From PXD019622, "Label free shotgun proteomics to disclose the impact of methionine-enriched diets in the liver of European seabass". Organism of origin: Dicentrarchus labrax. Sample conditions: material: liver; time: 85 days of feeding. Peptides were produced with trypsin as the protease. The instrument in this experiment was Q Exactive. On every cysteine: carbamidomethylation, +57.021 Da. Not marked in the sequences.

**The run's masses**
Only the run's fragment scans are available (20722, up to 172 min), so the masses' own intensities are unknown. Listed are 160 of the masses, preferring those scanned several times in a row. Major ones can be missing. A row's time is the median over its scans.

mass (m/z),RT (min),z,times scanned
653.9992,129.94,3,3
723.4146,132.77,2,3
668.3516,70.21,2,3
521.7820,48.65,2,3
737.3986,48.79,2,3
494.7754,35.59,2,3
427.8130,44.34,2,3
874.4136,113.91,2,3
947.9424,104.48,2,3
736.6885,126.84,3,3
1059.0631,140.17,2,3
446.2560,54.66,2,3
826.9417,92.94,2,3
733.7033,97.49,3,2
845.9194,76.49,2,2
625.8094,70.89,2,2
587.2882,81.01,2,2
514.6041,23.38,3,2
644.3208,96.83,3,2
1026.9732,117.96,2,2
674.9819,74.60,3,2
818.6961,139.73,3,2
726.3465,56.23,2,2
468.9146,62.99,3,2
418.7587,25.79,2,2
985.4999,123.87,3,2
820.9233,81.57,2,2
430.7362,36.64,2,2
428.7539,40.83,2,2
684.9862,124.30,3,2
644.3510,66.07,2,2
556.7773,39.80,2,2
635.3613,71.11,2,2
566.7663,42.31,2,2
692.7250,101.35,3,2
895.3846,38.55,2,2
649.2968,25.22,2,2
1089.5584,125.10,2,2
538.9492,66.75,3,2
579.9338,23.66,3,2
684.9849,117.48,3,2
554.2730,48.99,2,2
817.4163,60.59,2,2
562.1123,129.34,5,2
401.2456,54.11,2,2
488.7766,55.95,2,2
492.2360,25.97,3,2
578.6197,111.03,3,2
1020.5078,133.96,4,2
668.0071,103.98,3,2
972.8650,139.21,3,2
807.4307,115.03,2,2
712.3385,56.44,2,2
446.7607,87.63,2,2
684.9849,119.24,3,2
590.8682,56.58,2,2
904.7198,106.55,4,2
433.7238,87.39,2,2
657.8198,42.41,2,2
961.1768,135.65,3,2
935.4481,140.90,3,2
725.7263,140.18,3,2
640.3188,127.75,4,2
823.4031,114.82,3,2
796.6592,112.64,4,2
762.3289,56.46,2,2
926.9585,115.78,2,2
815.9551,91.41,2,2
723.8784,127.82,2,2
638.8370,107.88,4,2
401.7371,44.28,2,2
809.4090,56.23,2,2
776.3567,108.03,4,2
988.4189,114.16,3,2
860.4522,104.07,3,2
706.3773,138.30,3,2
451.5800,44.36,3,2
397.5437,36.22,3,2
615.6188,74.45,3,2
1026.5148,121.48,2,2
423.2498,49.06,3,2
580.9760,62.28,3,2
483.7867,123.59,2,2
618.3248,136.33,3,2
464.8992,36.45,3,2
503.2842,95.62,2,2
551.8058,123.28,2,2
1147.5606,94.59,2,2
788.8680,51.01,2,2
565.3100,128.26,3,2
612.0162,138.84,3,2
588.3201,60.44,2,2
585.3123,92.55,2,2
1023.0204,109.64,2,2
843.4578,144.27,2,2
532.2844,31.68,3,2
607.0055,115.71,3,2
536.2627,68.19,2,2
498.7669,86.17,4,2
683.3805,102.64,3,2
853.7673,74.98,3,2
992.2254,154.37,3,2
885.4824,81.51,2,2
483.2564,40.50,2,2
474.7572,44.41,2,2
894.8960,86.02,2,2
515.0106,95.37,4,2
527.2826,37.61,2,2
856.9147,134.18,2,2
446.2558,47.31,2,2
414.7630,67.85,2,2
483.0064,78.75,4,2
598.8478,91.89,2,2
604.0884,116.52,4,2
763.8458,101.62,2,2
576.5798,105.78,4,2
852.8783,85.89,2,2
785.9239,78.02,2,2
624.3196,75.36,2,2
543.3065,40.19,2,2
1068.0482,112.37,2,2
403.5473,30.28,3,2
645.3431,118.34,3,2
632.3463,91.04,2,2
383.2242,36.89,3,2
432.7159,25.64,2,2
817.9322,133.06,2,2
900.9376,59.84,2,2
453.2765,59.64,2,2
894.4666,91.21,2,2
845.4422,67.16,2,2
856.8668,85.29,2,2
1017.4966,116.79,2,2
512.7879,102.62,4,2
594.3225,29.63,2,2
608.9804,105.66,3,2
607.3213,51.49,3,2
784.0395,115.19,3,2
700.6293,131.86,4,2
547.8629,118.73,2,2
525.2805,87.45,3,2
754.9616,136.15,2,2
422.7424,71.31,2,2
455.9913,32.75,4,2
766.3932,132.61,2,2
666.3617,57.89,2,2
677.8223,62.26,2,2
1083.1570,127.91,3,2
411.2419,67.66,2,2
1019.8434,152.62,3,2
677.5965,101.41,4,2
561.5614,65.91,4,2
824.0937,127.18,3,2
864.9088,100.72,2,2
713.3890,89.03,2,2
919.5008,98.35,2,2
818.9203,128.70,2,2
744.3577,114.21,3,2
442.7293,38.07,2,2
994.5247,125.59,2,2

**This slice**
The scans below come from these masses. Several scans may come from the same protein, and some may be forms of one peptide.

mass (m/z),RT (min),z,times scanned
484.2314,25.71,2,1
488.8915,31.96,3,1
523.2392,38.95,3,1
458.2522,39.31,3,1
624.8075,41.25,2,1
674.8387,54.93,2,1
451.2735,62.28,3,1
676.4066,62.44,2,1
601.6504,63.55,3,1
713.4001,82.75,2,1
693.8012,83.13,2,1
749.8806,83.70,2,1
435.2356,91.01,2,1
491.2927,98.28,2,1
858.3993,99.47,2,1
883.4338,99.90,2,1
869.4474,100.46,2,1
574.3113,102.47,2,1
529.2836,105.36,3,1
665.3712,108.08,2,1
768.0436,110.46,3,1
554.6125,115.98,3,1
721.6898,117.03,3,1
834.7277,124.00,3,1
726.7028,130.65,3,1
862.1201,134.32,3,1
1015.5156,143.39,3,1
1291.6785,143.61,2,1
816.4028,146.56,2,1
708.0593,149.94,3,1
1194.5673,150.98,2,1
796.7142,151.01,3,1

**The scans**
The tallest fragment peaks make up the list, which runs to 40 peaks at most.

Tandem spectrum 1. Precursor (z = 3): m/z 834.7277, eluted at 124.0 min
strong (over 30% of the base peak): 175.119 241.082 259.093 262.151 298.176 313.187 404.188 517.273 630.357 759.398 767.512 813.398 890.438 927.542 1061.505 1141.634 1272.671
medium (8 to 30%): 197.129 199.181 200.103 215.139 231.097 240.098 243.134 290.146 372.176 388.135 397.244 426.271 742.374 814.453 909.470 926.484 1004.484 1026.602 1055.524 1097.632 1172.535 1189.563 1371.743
Best candidate: IAQLEEELEEEQGNMELLNDR (99%)
Explained peaks:
175.119	y1
290.146	y2
404.188	y3
517.273	y4
630.357	y5
759.398	y6
890.438	y7
1004.484	y8
1061.505	y9
1189.563	y10
313.187	b3
426.271	b4
813.398	b7
926.484	b8
1055.524	b9
742.374	y6-NH3
1172.535	y10-NH3
200.103	internal AQ
215.139	internal LE-CO
231.097	internal EE-CO
241.082	internal EE-H2O
243.134	internal LE
259.093	internal EE
372.176	internal LEE
388.135	internal EEE

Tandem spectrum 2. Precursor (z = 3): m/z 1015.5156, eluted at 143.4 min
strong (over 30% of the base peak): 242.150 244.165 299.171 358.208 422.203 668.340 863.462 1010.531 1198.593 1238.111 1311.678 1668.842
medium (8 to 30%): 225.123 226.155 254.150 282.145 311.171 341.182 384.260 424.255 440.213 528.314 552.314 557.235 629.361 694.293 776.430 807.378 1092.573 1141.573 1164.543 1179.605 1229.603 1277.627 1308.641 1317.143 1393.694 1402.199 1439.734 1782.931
Best candidate: LQGLGTPGTWDHITQQIGMFSFTGLNPK (99%)
Explained peaks:
244.165	y2
358.208	y3
528.314	y5
629.361	y6
776.430	y7
863.462	y8
1010.531	y9
1141.573	y10
1198.593	y11
1311.678	y12
1439.734	y13
1668.842	y15
1238.111	y22++
1317.143	y24++
1402.199	y26++
242.150	b2
299.171	b3
226.155	y2-H2O
341.182	y3-NH3
1229.603	y22-NH3++
1308.641	y24-NH3++
1393.694	y26-NH3++
225.123	b2-NH3
282.145	b3-NH3
552.314	b6-H2O
557.235	internal PGTWD
694.293	internal PGTWDH

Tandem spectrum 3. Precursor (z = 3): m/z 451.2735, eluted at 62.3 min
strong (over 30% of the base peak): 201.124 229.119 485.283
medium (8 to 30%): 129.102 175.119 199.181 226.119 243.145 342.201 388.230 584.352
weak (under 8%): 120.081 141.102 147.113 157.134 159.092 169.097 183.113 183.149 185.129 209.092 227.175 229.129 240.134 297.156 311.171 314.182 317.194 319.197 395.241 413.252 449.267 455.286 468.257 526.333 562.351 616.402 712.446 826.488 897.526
Best candidate: DLLLANKVPAAAR (99%)
Explained peaks:
175.119	y1
317.194	y3
388.230	y4
485.283	y5
243.145	y5++
584.352	y6
712.446	y7
826.488	y8
897.526	y9
449.267	y9++
562.351	y11++
229.119	b2
342.201	b3
455.286	b4
229.129	y2-NH3
468.257	y5-NH3
201.124	a2
141.102	internal PA-CO
157.134	internal LA-CO
169.097	internal PA
185.129	internal LA
199.181	internal LL-CO
227.175	internal LL
240.134	internal PAA
311.171	internal PAAA
314.182	internal ANK
413.252	internal ANKV

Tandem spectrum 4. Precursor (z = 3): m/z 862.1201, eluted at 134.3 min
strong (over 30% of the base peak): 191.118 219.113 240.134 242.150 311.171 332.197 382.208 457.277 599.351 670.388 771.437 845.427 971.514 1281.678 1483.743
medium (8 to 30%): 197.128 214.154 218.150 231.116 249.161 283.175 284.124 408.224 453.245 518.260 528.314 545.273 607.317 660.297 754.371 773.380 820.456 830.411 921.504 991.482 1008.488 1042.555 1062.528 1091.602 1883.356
Best candidate: AFLADPSAFAAVAAPAAAAETAAAPAAAK (99%)
Explained peaks:
218.150	y2
457.277	y5
528.314	y6
599.351	y7
670.388	y8
771.437	y9
971.514	y11
1042.555	y12
1281.678	y15
219.113	b2
332.197	b3
518.260	b5
773.380	b8
991.482	b10
1062.528	b11
191.118	a2
240.134	internal AAP
242.150	internal AAV
284.124	internal ADP
311.171	internal AAPA
382.208	internal PAAAA
545.273	internal PSAFAA

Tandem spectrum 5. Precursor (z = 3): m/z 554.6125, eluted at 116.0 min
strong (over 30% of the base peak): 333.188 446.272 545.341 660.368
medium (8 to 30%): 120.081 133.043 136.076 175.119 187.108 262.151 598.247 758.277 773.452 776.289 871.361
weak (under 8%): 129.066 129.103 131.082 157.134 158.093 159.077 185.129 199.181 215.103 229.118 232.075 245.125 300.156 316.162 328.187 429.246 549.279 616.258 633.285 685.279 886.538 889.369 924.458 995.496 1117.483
Best candidate: GAGTEEACLIDVLASR (99%)
Explained peaks:
175.119	y1
262.151	y2
333.188	y3
446.272	y4
545.341	y5
660.368	y6
773.452	y7
886.538	y8
129.066	b2
616.258	b7
776.289	b8
889.369	b9
1117.483	b11
245.125	y2-NH3
316.162	y3-NH3
429.246	y4-NH3
598.247	b7-H2O
758.277	b8-H2O
871.361	b9-H2O
158.093	a3
131.082	internal GT-CO
157.134	internal LA-CO
159.077	internal GT
185.129	internal LA
187.108	internal DV-CO
215.103	internal DV
229.118	internal ID
232.075	internal AC
328.187	internal IDV
133.043	Imm-C(cam)

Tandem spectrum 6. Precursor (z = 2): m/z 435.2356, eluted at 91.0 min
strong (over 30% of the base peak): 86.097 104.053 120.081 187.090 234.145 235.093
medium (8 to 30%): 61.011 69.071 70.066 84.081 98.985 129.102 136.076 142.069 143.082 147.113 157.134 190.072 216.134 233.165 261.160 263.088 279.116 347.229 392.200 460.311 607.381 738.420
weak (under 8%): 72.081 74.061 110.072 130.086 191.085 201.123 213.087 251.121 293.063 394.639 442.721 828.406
Best candidate: MMFLLSK (99%)
Explained peaks:
147.113	y1
234.145	y2
347.229	y3
460.311	y4
607.381	y5
738.420	y6
263.088	b2
129.102	y1-H2O
130.086	y1-NH3
216.134	y2-H2O
235.093	a2
201.123	internal LS
233.165	internal FL-CO
251.121	internal MF-CO
261.160	internal FL
279.116	internal MF
392.200	internal MFL
84.081	Imm-K-NH3
86.097	Imm-L/I
104.053	Imm-M
120.081	Imm-F

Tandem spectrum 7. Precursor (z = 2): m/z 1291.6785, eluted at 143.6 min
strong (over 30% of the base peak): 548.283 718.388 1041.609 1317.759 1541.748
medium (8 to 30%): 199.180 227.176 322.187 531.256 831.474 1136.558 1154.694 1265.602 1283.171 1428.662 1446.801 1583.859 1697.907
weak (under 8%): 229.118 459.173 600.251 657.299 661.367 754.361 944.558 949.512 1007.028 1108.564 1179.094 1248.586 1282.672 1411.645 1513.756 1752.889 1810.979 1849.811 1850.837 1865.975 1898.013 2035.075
Best candidate: LIVEDDSLNHEYLPILGLPEFR (99%)
Explained peaks:
322.187	y2
548.283	y4
661.367	y5
718.388	y6
831.474	y7
944.558	y8
1041.609	y9
1154.694	y10
1317.759	y11
1446.801	y12
1583.859	y13
1697.907	y14
1810.979	y15
1898.013	y16
949.512	y16++
1007.028	y17++
227.176	b2
1136.558	b10
1265.602	b11
1428.662	b12
1541.748	b13
2035.075	b18
531.256	y4-NH3
754.361	b7-H2O
1248.586	b11-NH3
1411.645	b12-NH3
199.180	a2
1108.564	a10
1513.756	a13
1282.672	precursor-H2O++
1283.171	precursor-NH3++
229.118	internal VE
459.173	internal VEDD

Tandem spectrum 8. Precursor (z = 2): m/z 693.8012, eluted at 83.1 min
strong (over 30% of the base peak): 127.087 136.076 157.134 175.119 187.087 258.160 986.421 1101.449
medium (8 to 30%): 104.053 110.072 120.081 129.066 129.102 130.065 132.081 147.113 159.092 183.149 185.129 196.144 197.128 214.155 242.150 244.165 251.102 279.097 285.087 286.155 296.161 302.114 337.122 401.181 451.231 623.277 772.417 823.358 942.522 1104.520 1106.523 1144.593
Best candidate: VWDYEAGDFER (99%)
Explained peaks:
175.119	y1
451.231	y3
623.277	y5
823.358	y7
986.421	y8
1101.449	y9
286.155	b2
401.181	b3
258.160	a2
129.066	internal AG
251.102	internal DY-CO
279.097	internal DY
302.114	internal WD
120.081	Imm-F
136.076	Imm-Y
159.092	Imm-W

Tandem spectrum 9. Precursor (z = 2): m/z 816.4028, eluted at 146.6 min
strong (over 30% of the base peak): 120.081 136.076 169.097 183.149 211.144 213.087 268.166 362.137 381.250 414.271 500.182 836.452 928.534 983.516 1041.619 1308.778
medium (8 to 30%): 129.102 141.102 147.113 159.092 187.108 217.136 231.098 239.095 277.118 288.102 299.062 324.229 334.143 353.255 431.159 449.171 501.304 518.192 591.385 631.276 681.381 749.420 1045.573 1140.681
Best candidate: [+42.0106]-TSMSSLFSFTSPAVK (99%)
Explained peaks:
147.113	y1
414.271	y4
501.304	y5
749.420	y7
836.452	y8
983.516	y9
231.098	b2
362.137	b3
449.171	b4
129.102	y1-H2O
213.087	b2-H2O
431.159	b4-H2O
518.192	b5-H2O
631.276	b6-H2O
334.143	a3
268.166	internal PAV
120.081	Imm-F

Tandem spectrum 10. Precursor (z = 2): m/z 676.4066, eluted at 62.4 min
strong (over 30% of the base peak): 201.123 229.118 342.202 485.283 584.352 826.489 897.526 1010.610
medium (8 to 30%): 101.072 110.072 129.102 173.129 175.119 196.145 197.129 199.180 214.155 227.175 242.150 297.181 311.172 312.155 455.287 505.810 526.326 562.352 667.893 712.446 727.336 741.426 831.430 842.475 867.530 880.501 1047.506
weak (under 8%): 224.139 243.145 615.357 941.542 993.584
The same neutral mass as scan 3, at another charge and at about the same time. Shared peaks include scan 3's b4, y1, y5, y6, y7, y8, y9 and y11++.
Best candidate: DLLLANKVPAAAR (99%)
Explained peaks:
175.119	y1
485.283	y5
584.352	y6
712.446	y7
826.489	y8
897.526	y9
1010.610	y10
505.810	y10++
562.352	y11++
229.118	b2
342.202	b3
455.287	b4
526.326	b5
867.530	b8
880.501	y9-NH3
993.584	y10-NH3
201.123	a2
667.893	precursor-NH3++
197.129	internal VP
199.180	internal LL-CO
227.175	internal LL
243.145	internal NK
311.172	internal PAAA

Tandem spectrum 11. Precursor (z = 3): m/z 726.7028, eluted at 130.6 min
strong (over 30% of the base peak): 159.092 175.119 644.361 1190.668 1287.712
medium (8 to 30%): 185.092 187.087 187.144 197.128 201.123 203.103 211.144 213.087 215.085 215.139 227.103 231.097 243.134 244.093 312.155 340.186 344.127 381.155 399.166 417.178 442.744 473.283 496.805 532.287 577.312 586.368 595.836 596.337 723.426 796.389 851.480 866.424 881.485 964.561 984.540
Best candidate: ETWMTELPPELQHIGLGAR (99%)
Explained peaks:
175.119	y1
473.283	y5
586.368	y6
723.426	y7
851.480	y8
964.561	y9
1190.668	y11
595.836	y11++
1287.712	y12
644.361	y12++
231.097	b2
417.178	b3
213.087	b2-H2O
399.166	b3-H2O
203.103	a2
211.144	internal LP
215.139	internal EL-CO
227.103	internal PE
243.134	internal EL
340.186	internal ELP
159.092	Imm-W
596.337	y11++ isotope

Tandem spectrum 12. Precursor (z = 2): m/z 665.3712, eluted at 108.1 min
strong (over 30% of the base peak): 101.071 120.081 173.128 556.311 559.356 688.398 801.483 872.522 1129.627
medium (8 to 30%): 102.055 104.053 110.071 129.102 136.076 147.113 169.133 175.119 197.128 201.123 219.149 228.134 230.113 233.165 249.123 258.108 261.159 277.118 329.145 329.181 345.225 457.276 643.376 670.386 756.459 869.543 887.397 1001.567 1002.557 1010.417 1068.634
Best candidate: TVQEALETLVAR (99%)
Explained peaks:
175.119	y1
345.225	y3
559.356	y5
688.398	y6
801.483	y7
872.522	y8
1001.567	y9
1129.627	y10
201.123	b2
329.181	b3
670.386	y6-H2O
556.311	y10-H2O++
173.128	a2
228.134	internal VQ
230.113	internal QE-CO
258.108	internal QE
329.145	internal QEA
101.071	Imm-Q
102.055	Imm-E

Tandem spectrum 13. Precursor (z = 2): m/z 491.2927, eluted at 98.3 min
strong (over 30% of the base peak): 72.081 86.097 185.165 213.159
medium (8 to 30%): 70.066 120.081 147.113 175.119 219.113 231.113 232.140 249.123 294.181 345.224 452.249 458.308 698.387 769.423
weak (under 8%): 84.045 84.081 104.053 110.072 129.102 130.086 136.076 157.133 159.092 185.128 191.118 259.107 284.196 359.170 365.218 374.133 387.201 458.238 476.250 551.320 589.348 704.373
Best candidate: VLAFVSAFK (99%)
Explained peaks:
147.113	y1
294.181	y2
365.218	y3
452.249	y4
551.320	y5
698.387	y6
769.423	y7
213.159	b2
284.196	b3
129.102	y1-H2O
130.086	y1-NH3
185.165	a2
157.133	internal LA-CO
185.128	internal LA
191.118	internal AF-CO
219.113	internal AF
72.081	Imm-V
84.081	Imm-K-NH3
86.097	Imm-L/I
120.081	Imm-F

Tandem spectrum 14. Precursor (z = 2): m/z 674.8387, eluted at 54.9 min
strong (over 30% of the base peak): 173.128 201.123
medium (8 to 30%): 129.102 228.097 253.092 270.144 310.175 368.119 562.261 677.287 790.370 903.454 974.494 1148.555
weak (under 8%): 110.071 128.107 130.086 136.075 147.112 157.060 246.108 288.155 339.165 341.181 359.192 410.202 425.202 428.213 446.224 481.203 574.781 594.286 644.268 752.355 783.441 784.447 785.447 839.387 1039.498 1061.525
Best candidate: SLSSALIDHDYK (99%)
Explained peaks:
147.112	y1
310.175	y2
425.202	y3
562.261	y4
677.287	y5
790.370	y6
903.454	y7
974.494	y8
1061.525	y9
1148.555	y10
574.781	y10++
201.123	b2
288.155	b3
446.224	b5
1039.498	b10
129.102	y1-H2O
130.086	y1-NH3
270.144	b3-H2O
428.213	b5-H2O
173.128	a2
228.097	internal SSA-H2O
246.108	internal SSA
253.092	internal DH
359.192	internal LSSA
368.119	internal DHD
481.203	internal IDHD
110.071	Imm-H
136.075	Imm-Y

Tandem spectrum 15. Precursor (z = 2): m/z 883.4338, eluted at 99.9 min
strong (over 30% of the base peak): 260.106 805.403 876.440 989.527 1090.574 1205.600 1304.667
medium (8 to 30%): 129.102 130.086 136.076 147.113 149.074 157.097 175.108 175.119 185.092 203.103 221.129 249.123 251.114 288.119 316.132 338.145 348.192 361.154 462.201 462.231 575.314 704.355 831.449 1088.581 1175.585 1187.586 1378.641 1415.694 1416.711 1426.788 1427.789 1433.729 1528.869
Best candidate: TTMQVDTLATELSAER (99%)
Explained peaks:
175.119	y1
462.231	y4
575.314	y5
704.355	y6
805.403	y7
876.440	y8
989.527	y9
1090.574	y10
1205.600	y11
1304.667	y12
203.103	b2
462.201	b4
1187.586	y11-H2O
1415.694	y13-NH3
185.092	b2-H2O
316.132	b3-H2O
175.108	a2
260.106	internal MQ
288.119	internal SAE
361.154	internal TMQ

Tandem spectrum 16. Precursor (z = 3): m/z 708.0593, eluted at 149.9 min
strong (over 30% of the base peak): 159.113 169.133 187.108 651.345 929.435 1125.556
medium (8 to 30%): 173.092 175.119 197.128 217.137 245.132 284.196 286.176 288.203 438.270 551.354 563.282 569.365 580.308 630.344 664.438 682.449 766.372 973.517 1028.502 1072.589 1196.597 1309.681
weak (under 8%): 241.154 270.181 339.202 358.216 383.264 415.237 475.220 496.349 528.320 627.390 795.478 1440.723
Best candidate: SVVLGLLMLAPVYDAYELR (99%)
Explained peaks:
175.119	y1
288.203	y2
580.308	y4
651.345	y5
766.372	y6
929.435	y7
1028.502	y8
1125.556	y9
563.282	y9++
1196.597	y10
1309.681	y11
1440.723	y12
187.108	b2
286.176	b3
569.365	b6
682.449	b7
438.270	b5-H2O
551.354	b6-H2O
664.438	b7-H2O
795.478	b8-H2O
159.113	a2
169.133	internal PV-CO
197.128	internal PV
217.137	internal LM-CO
245.132	internal LM
270.181	internal VLG
284.196	internal LGL
358.216	internal LLM
383.264	internal VLGL
415.237	internal GLLM
475.220	internal PVYD

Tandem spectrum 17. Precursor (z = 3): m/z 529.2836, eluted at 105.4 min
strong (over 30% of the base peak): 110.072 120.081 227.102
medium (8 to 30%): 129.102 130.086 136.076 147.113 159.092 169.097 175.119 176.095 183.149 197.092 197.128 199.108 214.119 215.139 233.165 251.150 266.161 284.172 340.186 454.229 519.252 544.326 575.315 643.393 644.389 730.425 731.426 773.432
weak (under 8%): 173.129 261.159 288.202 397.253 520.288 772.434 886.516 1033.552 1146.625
Best candidate: VNPEINFEVFIHK (99%)
Explained peaks:
147.113	y1
284.172	y2
397.253	y3
544.326	y4
643.393	y5
772.434	y6
1033.552	y8
1146.625	y9
214.119	b2
129.102	y1-H2O
130.086	y1-NH3
266.161	y2-H2O
197.092	b2-NH3
199.108	internal PE-CO
227.102	internal PE
233.165	internal FI-CO
251.150	internal IH
261.159	internal FI
340.186	internal PEI
454.229	internal NPEI
110.072	Imm-H
120.081	Imm-F

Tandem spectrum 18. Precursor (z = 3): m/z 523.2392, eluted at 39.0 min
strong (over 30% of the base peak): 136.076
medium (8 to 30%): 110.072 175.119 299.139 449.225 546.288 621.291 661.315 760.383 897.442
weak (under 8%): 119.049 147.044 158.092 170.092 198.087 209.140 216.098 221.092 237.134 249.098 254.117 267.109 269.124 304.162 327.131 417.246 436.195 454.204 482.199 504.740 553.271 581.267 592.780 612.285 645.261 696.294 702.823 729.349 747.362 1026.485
Best candidate: YYGGTEHVDELER (99%)
Explained peaks:
175.119	y1
304.162	y2
417.246	y3
546.288	y4
661.315	y5
760.383	y6
897.442	y7
449.225	y7++
1026.485	y8
592.780	y10++
621.291	y11++
702.823	y12++
327.131	b2
454.204	b8++
158.092	y1-NH3
504.740	y8-H2O++
612.285	y11-H2O++
299.139	a2
198.087	internal GGT-H2O
209.140	internal HV-CO
216.098	internal GGT
221.092	internal YG
237.134	internal HV
249.098	internal EH-H2O
267.109	internal EH
110.072	Imm-H
136.076	Imm-Y

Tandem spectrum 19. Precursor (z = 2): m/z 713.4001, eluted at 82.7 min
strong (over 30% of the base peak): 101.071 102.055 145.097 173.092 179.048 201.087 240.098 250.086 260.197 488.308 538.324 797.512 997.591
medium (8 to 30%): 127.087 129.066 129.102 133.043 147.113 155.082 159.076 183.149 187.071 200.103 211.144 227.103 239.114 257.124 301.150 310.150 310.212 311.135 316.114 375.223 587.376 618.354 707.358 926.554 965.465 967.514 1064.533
Best candidate: TAQQAEPLVIDLK (99%)
Explained peaks:
147.113	y1
260.197	y2
375.223	y3
488.308	y4
587.376	y5
797.512	y7
926.554	y8
997.591	y9
173.092	b2
301.150	b3
129.102	y1-H2O
618.354	y11-H2O++
155.082	b2-H2O
145.097	a2
310.212	internal PLV
538.324	internal PLVID
101.071	Imm-Q
102.055	Imm-E

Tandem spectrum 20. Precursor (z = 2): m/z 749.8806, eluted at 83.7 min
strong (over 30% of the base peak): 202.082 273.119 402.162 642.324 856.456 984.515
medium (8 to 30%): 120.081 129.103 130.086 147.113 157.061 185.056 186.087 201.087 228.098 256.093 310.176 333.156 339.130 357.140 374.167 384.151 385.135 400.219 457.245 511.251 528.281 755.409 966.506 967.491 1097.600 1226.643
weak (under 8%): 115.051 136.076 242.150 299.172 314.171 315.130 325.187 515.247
Best candidate: SNAEIQTINAFYK (99%)
Explained peaks:
147.113	y1
310.176	y2
457.245	y3
528.281	y4
642.324	y5
755.409	y6
856.456	y7
984.515	y8
1097.600	y9
1226.643	y10
202.082	b2
273.119	b3
402.162	b4
515.247	b5
129.103	y1-H2O
130.086	y1-NH3
511.251	y4-NH3
966.506	y8-H2O
967.491	y8-NH3
185.056	b2-NH3
256.093	b3-NH3
384.151	b4-H2O
385.135	b4-NH3
374.167	a4
186.087	internal NA
201.087	internal AE
242.150	internal IQ
299.172	internal INA
314.171	internal AEI
315.130	internal NAE
333.156	internal NAF
400.219	internal TINA
120.081	Imm-F
136.076	Imm-Y

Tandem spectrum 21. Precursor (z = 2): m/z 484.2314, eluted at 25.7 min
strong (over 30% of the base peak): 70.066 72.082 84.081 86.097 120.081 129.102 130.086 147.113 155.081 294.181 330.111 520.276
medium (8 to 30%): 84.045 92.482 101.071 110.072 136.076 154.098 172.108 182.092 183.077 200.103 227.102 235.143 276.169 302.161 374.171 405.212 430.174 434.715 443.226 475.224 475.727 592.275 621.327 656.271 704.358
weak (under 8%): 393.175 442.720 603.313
Best candidate: QAM[+15.9949]TPEFK (99%)
Explained peaks:
147.113	y1
294.181	y2
520.276	y4
621.327	y5
200.103	b2
129.102	y1-H2O
130.086	y1-NH3
276.169	y2-H2O
405.212	y3-H2O
603.313	y5-H2O
302.161	y5-H2O++
704.358	y6-CH4SO
182.092	b2-H2O
183.077	b2-NH3
330.111	b3-NH3
430.174	b4-H2O
656.271	b6-H2O
101.071	a1
172.108	a2
475.224	precursor-H2O++
227.102	internal PE
374.171	internal PEF
70.066	Imm-P
84.045	Imm-E-H2O
84.081	Imm-K-NH3
120.081	Imm-F
475.727	precursor-H2O++ isotope

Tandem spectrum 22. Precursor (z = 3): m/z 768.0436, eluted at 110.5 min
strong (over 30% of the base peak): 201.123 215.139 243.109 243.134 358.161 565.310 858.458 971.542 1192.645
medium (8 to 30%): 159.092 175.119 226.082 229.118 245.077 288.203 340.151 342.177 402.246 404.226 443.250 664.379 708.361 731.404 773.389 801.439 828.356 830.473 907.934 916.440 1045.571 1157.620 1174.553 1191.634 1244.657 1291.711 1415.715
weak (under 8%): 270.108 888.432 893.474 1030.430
Best candidate: LEDIGTEEGNSWLGHVYNLR (99%)
Explained peaks:
175.119	y1
288.203	y2
402.246	y3
565.310	y4
664.379	y5
801.439	y6
858.458	y7
971.542	y8
1157.620	y9
1244.657	y10
1415.715	y12
708.361	y12++
916.440	y16++
243.134	b2
358.161	b3
907.934	y16-NH3++
340.151	b3-H2O
215.139	a2
201.123	internal DI-CO
229.118	internal DI
245.077	internal ED
159.092	Imm-W

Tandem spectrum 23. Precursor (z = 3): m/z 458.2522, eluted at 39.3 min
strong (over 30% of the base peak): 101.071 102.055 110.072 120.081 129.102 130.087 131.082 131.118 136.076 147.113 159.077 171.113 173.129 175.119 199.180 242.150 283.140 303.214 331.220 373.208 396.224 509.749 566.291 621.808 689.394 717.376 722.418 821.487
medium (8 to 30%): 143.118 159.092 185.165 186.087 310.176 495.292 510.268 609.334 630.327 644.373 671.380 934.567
Best candidate: no peptide assigned
Some peaks fit a peptide that may have been co-isolated: ASPGQIVIVHPEK [z=3] - y1 147.113, b2 159.077, y3 373.208, y4 510.268, y5 609.334, y6 722.418, y7 821.487, y8 934.567

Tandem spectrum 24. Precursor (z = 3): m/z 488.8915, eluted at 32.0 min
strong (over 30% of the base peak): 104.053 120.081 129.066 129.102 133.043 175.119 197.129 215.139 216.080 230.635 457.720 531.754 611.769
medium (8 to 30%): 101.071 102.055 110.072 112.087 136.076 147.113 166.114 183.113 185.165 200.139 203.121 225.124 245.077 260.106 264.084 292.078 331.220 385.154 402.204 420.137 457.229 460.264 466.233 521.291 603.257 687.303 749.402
Best candidate: EICMQVEDERR (99%)
Explained peaks:
175.119	y1
331.220	y2
166.114	y2++
460.264	y3
230.635	y3++
402.204	y6++
466.233	y7++
531.754	y8++
611.769	y9++
687.303	y5-NH3
457.229	y7-H2O++
457.720	y7-NH3++
603.257	y9-NH3++
225.124	b2-H2O
385.154	b3-H2O
102.055	a1
215.139	a2
245.077	internal ED
260.106	internal MQ
264.084	internal CM-CO
292.078	internal CM
420.137	internal CMQ
101.071	Imm-Q
104.053	Imm-M
112.087	Imm-R-NH3
133.043	Imm-C(cam)

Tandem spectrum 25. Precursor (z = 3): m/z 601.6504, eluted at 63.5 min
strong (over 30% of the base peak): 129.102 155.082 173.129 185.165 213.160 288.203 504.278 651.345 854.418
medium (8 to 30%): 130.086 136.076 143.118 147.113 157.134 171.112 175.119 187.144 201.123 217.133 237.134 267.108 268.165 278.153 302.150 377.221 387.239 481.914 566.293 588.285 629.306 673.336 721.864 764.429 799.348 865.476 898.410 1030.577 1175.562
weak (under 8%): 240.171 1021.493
Best candidate: SLVHEKDETIFSEIR (99%)
Explained peaks:
175.119	y1
288.203	y2
504.278	y4
651.345	y5
764.429	y6
865.476	y7
201.123	b2
566.293	b5
1021.493	b9-H2O
173.129	a2
Probably mixed in: VIFPGLPSHPQHDVMK [z=3] - y1 147.113, b2 213.160, y2 278.153, y3 377.221, y5 629.306, y7 854.418, y10 1175.562

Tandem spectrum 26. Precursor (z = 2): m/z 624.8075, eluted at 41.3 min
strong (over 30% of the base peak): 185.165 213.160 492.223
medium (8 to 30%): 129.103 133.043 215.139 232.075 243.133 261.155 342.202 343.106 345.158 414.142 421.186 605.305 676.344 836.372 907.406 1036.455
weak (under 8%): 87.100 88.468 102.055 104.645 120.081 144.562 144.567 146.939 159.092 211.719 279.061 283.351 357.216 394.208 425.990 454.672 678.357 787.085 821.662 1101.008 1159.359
Best candidate: VLEACAIACNK (99%)
Explained peaks:
261.155	y2
421.186	y3
492.223	y4
605.305	y5
676.344	y6
836.372	y7
907.406	y8
1036.455	y9
213.160	b2
342.202	b3
129.103	y1-H2O
185.165	a2
215.139	internal LE-CO
232.075	internal AC
243.133	internal LE
345.158	internal CAI
102.055	Imm-E
133.043	Imm-C(cam)

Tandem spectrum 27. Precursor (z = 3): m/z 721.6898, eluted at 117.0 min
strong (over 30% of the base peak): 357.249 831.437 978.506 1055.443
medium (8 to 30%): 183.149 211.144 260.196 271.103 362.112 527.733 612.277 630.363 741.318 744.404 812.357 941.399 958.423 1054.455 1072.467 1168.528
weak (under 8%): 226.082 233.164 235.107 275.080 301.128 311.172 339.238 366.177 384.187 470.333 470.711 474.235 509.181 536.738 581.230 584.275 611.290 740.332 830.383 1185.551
Best candidate: QSLYHEAENLFSNCIPLK (99%)
Explained peaks:
260.196	y2
357.249	y3
470.333	y4
630.363	y5
744.404	y6
831.437	y7
978.506	y8
958.423	b8
1072.467	b9
536.738	b9++
1185.551	b10
339.238	y3-H2O
311.172	b3-H2O
474.235	b4-H2O
611.290	b5-H2O
612.277	b5-NH3
740.332	b6-H2O
741.318	b6-NH3
812.357	b7-NH3
941.399	b8-NH3
470.711	b8-H2O++
1054.455	b9-H2O
1055.443	b9-NH3
527.733	b9-H2O++
1168.528	b10-NH3
584.275	b10-H2O++
183.149	internal IP-CO
211.144	internal IP
235.107	internal FS
275.080	internal NC
301.128	internal YH
362.112	internal SNC
509.181	internal FSNC

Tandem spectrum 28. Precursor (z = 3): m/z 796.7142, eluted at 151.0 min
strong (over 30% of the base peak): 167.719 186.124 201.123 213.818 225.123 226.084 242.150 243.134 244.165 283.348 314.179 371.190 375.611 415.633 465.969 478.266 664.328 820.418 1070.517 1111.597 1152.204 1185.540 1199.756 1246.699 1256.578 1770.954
Best candidate: [+42.0106]-SIQYEVEQLADSYGVADSFPK (90%)
Explained peaks:
244.165	y2
478.266	y4
664.328	y6
820.418	y8
1070.517	y10
1185.540	y11
1256.578	y12
243.134	b2
371.190	b3
225.123	b2-H2O
242.150	internal IQ

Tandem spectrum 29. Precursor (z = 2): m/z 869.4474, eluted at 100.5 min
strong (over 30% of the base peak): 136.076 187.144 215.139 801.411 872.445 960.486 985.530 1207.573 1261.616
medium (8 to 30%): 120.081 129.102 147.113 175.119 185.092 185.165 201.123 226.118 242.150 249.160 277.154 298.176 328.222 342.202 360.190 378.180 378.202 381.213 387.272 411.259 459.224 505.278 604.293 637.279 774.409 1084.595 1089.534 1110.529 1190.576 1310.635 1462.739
Best candidate: IYTVATEWSQGDLVR (99%)
Explained peaks:
175.119	y1
387.272	y3
774.409	y7
960.486	y8
1089.534	y9
1190.576	y10
1261.616	y11
277.154	b2
378.202	b3
360.190	b3-H2O
249.160	a2
136.076	Imm-Y

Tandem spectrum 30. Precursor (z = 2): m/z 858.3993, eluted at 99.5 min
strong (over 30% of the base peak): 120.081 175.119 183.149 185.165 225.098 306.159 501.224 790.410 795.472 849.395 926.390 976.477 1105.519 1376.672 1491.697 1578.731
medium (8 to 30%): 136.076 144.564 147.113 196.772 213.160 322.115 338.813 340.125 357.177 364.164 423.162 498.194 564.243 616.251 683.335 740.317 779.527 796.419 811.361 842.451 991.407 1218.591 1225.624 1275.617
Best candidate: HSDTGLEADILEEMR (99%)
Explained peaks:
175.119	y1
306.159	y2
564.243	y4
790.410	y6
976.477	y8
1105.519	y9
1218.591	y10
1275.617	y11
1376.672	y12
1491.697	y13
1578.731	y14
225.098	b2
340.125	b3
498.194	b5
740.317	b7
811.361	b8
926.390	b9
322.115	b3-H2O
423.162	b4-H2O
849.395	precursor-H2O++

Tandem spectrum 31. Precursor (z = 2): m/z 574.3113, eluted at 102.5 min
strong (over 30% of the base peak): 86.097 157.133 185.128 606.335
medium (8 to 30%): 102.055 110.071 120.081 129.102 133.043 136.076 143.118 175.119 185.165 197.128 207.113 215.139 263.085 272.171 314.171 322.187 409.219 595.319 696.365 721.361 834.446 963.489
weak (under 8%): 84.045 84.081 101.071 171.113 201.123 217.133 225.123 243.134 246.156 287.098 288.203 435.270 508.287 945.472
Best candidate: ALELDGNLFR (99%)
Explained peaks:
175.119	y1
322.187	y2
435.270	y3
606.335	y5
721.361	y6
834.446	y7
963.489	y8
185.128	b2
314.171	b3
945.472	y8-H2O
157.133	a2
215.139	internal LE-CO
225.123	internal LE-H2O
243.134	internal LE
287.098	internal DGN
84.045	Imm-E-H2O
86.097	Imm-L/I
102.055	Imm-E
120.081	Imm-F

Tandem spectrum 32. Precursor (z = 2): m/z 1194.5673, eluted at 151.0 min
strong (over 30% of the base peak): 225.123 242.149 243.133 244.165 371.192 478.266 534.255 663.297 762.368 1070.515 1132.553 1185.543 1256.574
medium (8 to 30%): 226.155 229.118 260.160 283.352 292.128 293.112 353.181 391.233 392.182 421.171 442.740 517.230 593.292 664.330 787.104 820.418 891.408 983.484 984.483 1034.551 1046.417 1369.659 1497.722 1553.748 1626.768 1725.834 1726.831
Same neutral mass as scan 28, at another charge and at about the same time. The peaks in common include scan 28's b3, y2, y4, y6, y8, y10, y11 and y12.
Best candidate: [+42.0106]-SIQYEVEQLADSYGVADSFPK (99%)
Explained peaks:
244.165	y2
391.233	y3
478.266	y4
593.292	y5
664.330	y6
820.418	y8
983.484	y9
1070.515	y10
1185.543	y11
1256.574	y12
1369.659	y13
1497.722	y14
1626.768	y15
1725.834	y16
243.133	b2
371.192	b3
534.255	b4
663.297	b5
762.368	b6
891.408	b7
1132.553	b9
226.155	y2-H2O
225.123	b2-H2O
353.181	b3-H2O
517.230	b4-NH3
229.118	internal EV
242.149	internal IQ
292.128	internal QY
293.112	internal YE
392.182	internal YEV
421.171	internal QYE
1726.831	y16 isotope

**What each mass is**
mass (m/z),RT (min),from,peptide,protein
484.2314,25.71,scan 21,QAM[+15.9949]TPEFK,Serine hydroxymethyltransferase (A0A8P4GJ62)
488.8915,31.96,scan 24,EICMQVEDERR,Myosin-10 (A0A8C4I0B1)
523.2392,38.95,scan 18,YYGGTEHVDELER,Serine hydroxymethyltransferase (A0A8P4GJ62)
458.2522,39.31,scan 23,no label,-
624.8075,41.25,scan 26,VLEACAIACNK,Serine hydroxymethyltransferase (A0A8P4GJ62)
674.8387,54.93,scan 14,SLSSALIDHDYK,Serine hydroxymethyltransferase (A0A8P4GJ62)
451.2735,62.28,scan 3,DLLLANKVPAAAR,60S acidic ribosomal protein P0 (A0A8C4DFZ8)
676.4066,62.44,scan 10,DLLLANKVPAAAR,60S acidic ribosomal protein P0 (A0A8C4DFZ8)
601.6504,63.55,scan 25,SLVHEKDETIFSEIR,psme2
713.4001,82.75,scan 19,TAQQAEPLVIDLK,dab2
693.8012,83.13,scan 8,VWDYEAGDFER,PAFAH1B1
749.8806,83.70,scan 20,SNAEIQTINAFYK,anxa4
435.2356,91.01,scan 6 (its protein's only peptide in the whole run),MMFLLSK,dctn3 (rests on one peptide)
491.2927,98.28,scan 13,VLAFVSAFK,Interferon-induced protein with tetratricopeptide repeats 1-like (A0A8C4E7B8)
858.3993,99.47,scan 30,HSDTGLEADILEEMR,Interferon-induced protein with tetratricopeptide repeats 1-like (A0A8C4E7B8)
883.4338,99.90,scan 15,TTMQVDTLATELSAER,Myosin-10 (A0A8C4I0B1)
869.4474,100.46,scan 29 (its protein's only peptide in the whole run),IYTVATEWSQGDLVR,Acylamino-acid-releasing enzyme (A0A8C4IRB6) (rests on one peptide)
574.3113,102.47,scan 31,ALELDGNLFR,Myosin-10 (A0A8C4I0B1)
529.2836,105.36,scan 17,VNPEINFEVFIHK,rragca
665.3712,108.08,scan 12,TVQEALETLVAR,usp10
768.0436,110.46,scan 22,LEDIGTEEGNSWLGHVYNLR,Interferon-induced protein with tetratricopeptide repeats 1-like (A0A8C4E7B8)
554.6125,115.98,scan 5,GAGTEEACLIDVLASR,anxa4
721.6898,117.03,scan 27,QSLYHEAENLFSNCIPLK,psme2
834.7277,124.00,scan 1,IAQLEEELEEEQGNMELLNDR,Myosin-10 (A0A8C4I0B1)
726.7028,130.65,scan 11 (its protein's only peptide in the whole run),ETWMTELPPELQHIGLGAR,GPALPP motifs-containing protein 1 (A0A8C4F970) (rests on one peptide)
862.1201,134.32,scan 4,AFLADPSAFAAVAAPAAAAETAAAPAAAK,60S acidic ribosomal protein P0 (A0A8C4DFZ8)
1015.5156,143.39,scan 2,LQGLGTPGTWDHITQQIGMFSFTGLNPK,Aspartate aminotransferase (A0A8C4DXH3)
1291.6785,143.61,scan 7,LIVEDDSLNHEYLPILGLPEFR,Aspartate aminotransferase (A0A8C4DXH3)
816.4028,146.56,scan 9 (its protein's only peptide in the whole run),[+42.0106]-TSMSSLFSFTSPAVK,Mothers against decapentaplegic homolog (A0A8C4GLS6) (rests on one peptide)
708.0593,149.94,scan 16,SVVLGLLMLAPVYDAYELR,anxa4
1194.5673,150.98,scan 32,[+42.0106]-SIQYEVEQLADSYGVADSFPK,rragca
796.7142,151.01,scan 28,[+42.0106]-SIQYEVEQLADSYGVADSFPK,rragca

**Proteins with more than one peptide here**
- Scans 1, 15, 24 and 31: 4 peptides of Myosin-10 (LOC127356306, A0A8C4I0B1). These scans cover residues 784-793, 1769-1789, 1793-1808 and 1884-1894 of its 2011 residues.
- Scans 2 and 7: 2 peptides of Aspartate aminotransferase (A0A8C4DXH3). These scans cover residues 63-84 and 327-354 of its 398 residues.
- Scans 3, 4 and 10: 2 peptides of 60S acidic ribosomal protein P0 (A0A8C4DFZ8). These scans cover residues 100-112 and 273-301 of its 321 residues.
- Scans 5, 16 and 20: 3 peptides of Annexin (anxa4, A0A8P4KQ98). These scans cover residues 80-98 and 103-131 of its 320 residues.
- Scans 13, 22 and 30: 3 peptides of Interferon-induced protein with tetratricopeptide repeats 1-like (A0A8C4E7B8). These scans cover residues 38-57 and 180-203 of its 436 residues.
- Scans 14, 18, 21 and 26: 4 peptides of Serine hydroxymethyltransferase (A0A8P4GJ62). These scans cover residues 84-96, 319-326, 338-349 and 377-387 of its 485 residues.
- Scans 17, 28 and 32: 2 peptides of Ras-related GTP-binding protein (rragca, A0A8C4E840). These scans cover residues 2-22 and 149-161 of its 382 residues.
- Scans 25 and 27: 2 peptides of Proteasome activator complex subunit 2 (psme2, A0A8P4K118). These scans cover residues 22-39 and 195-209 of its 245 residues.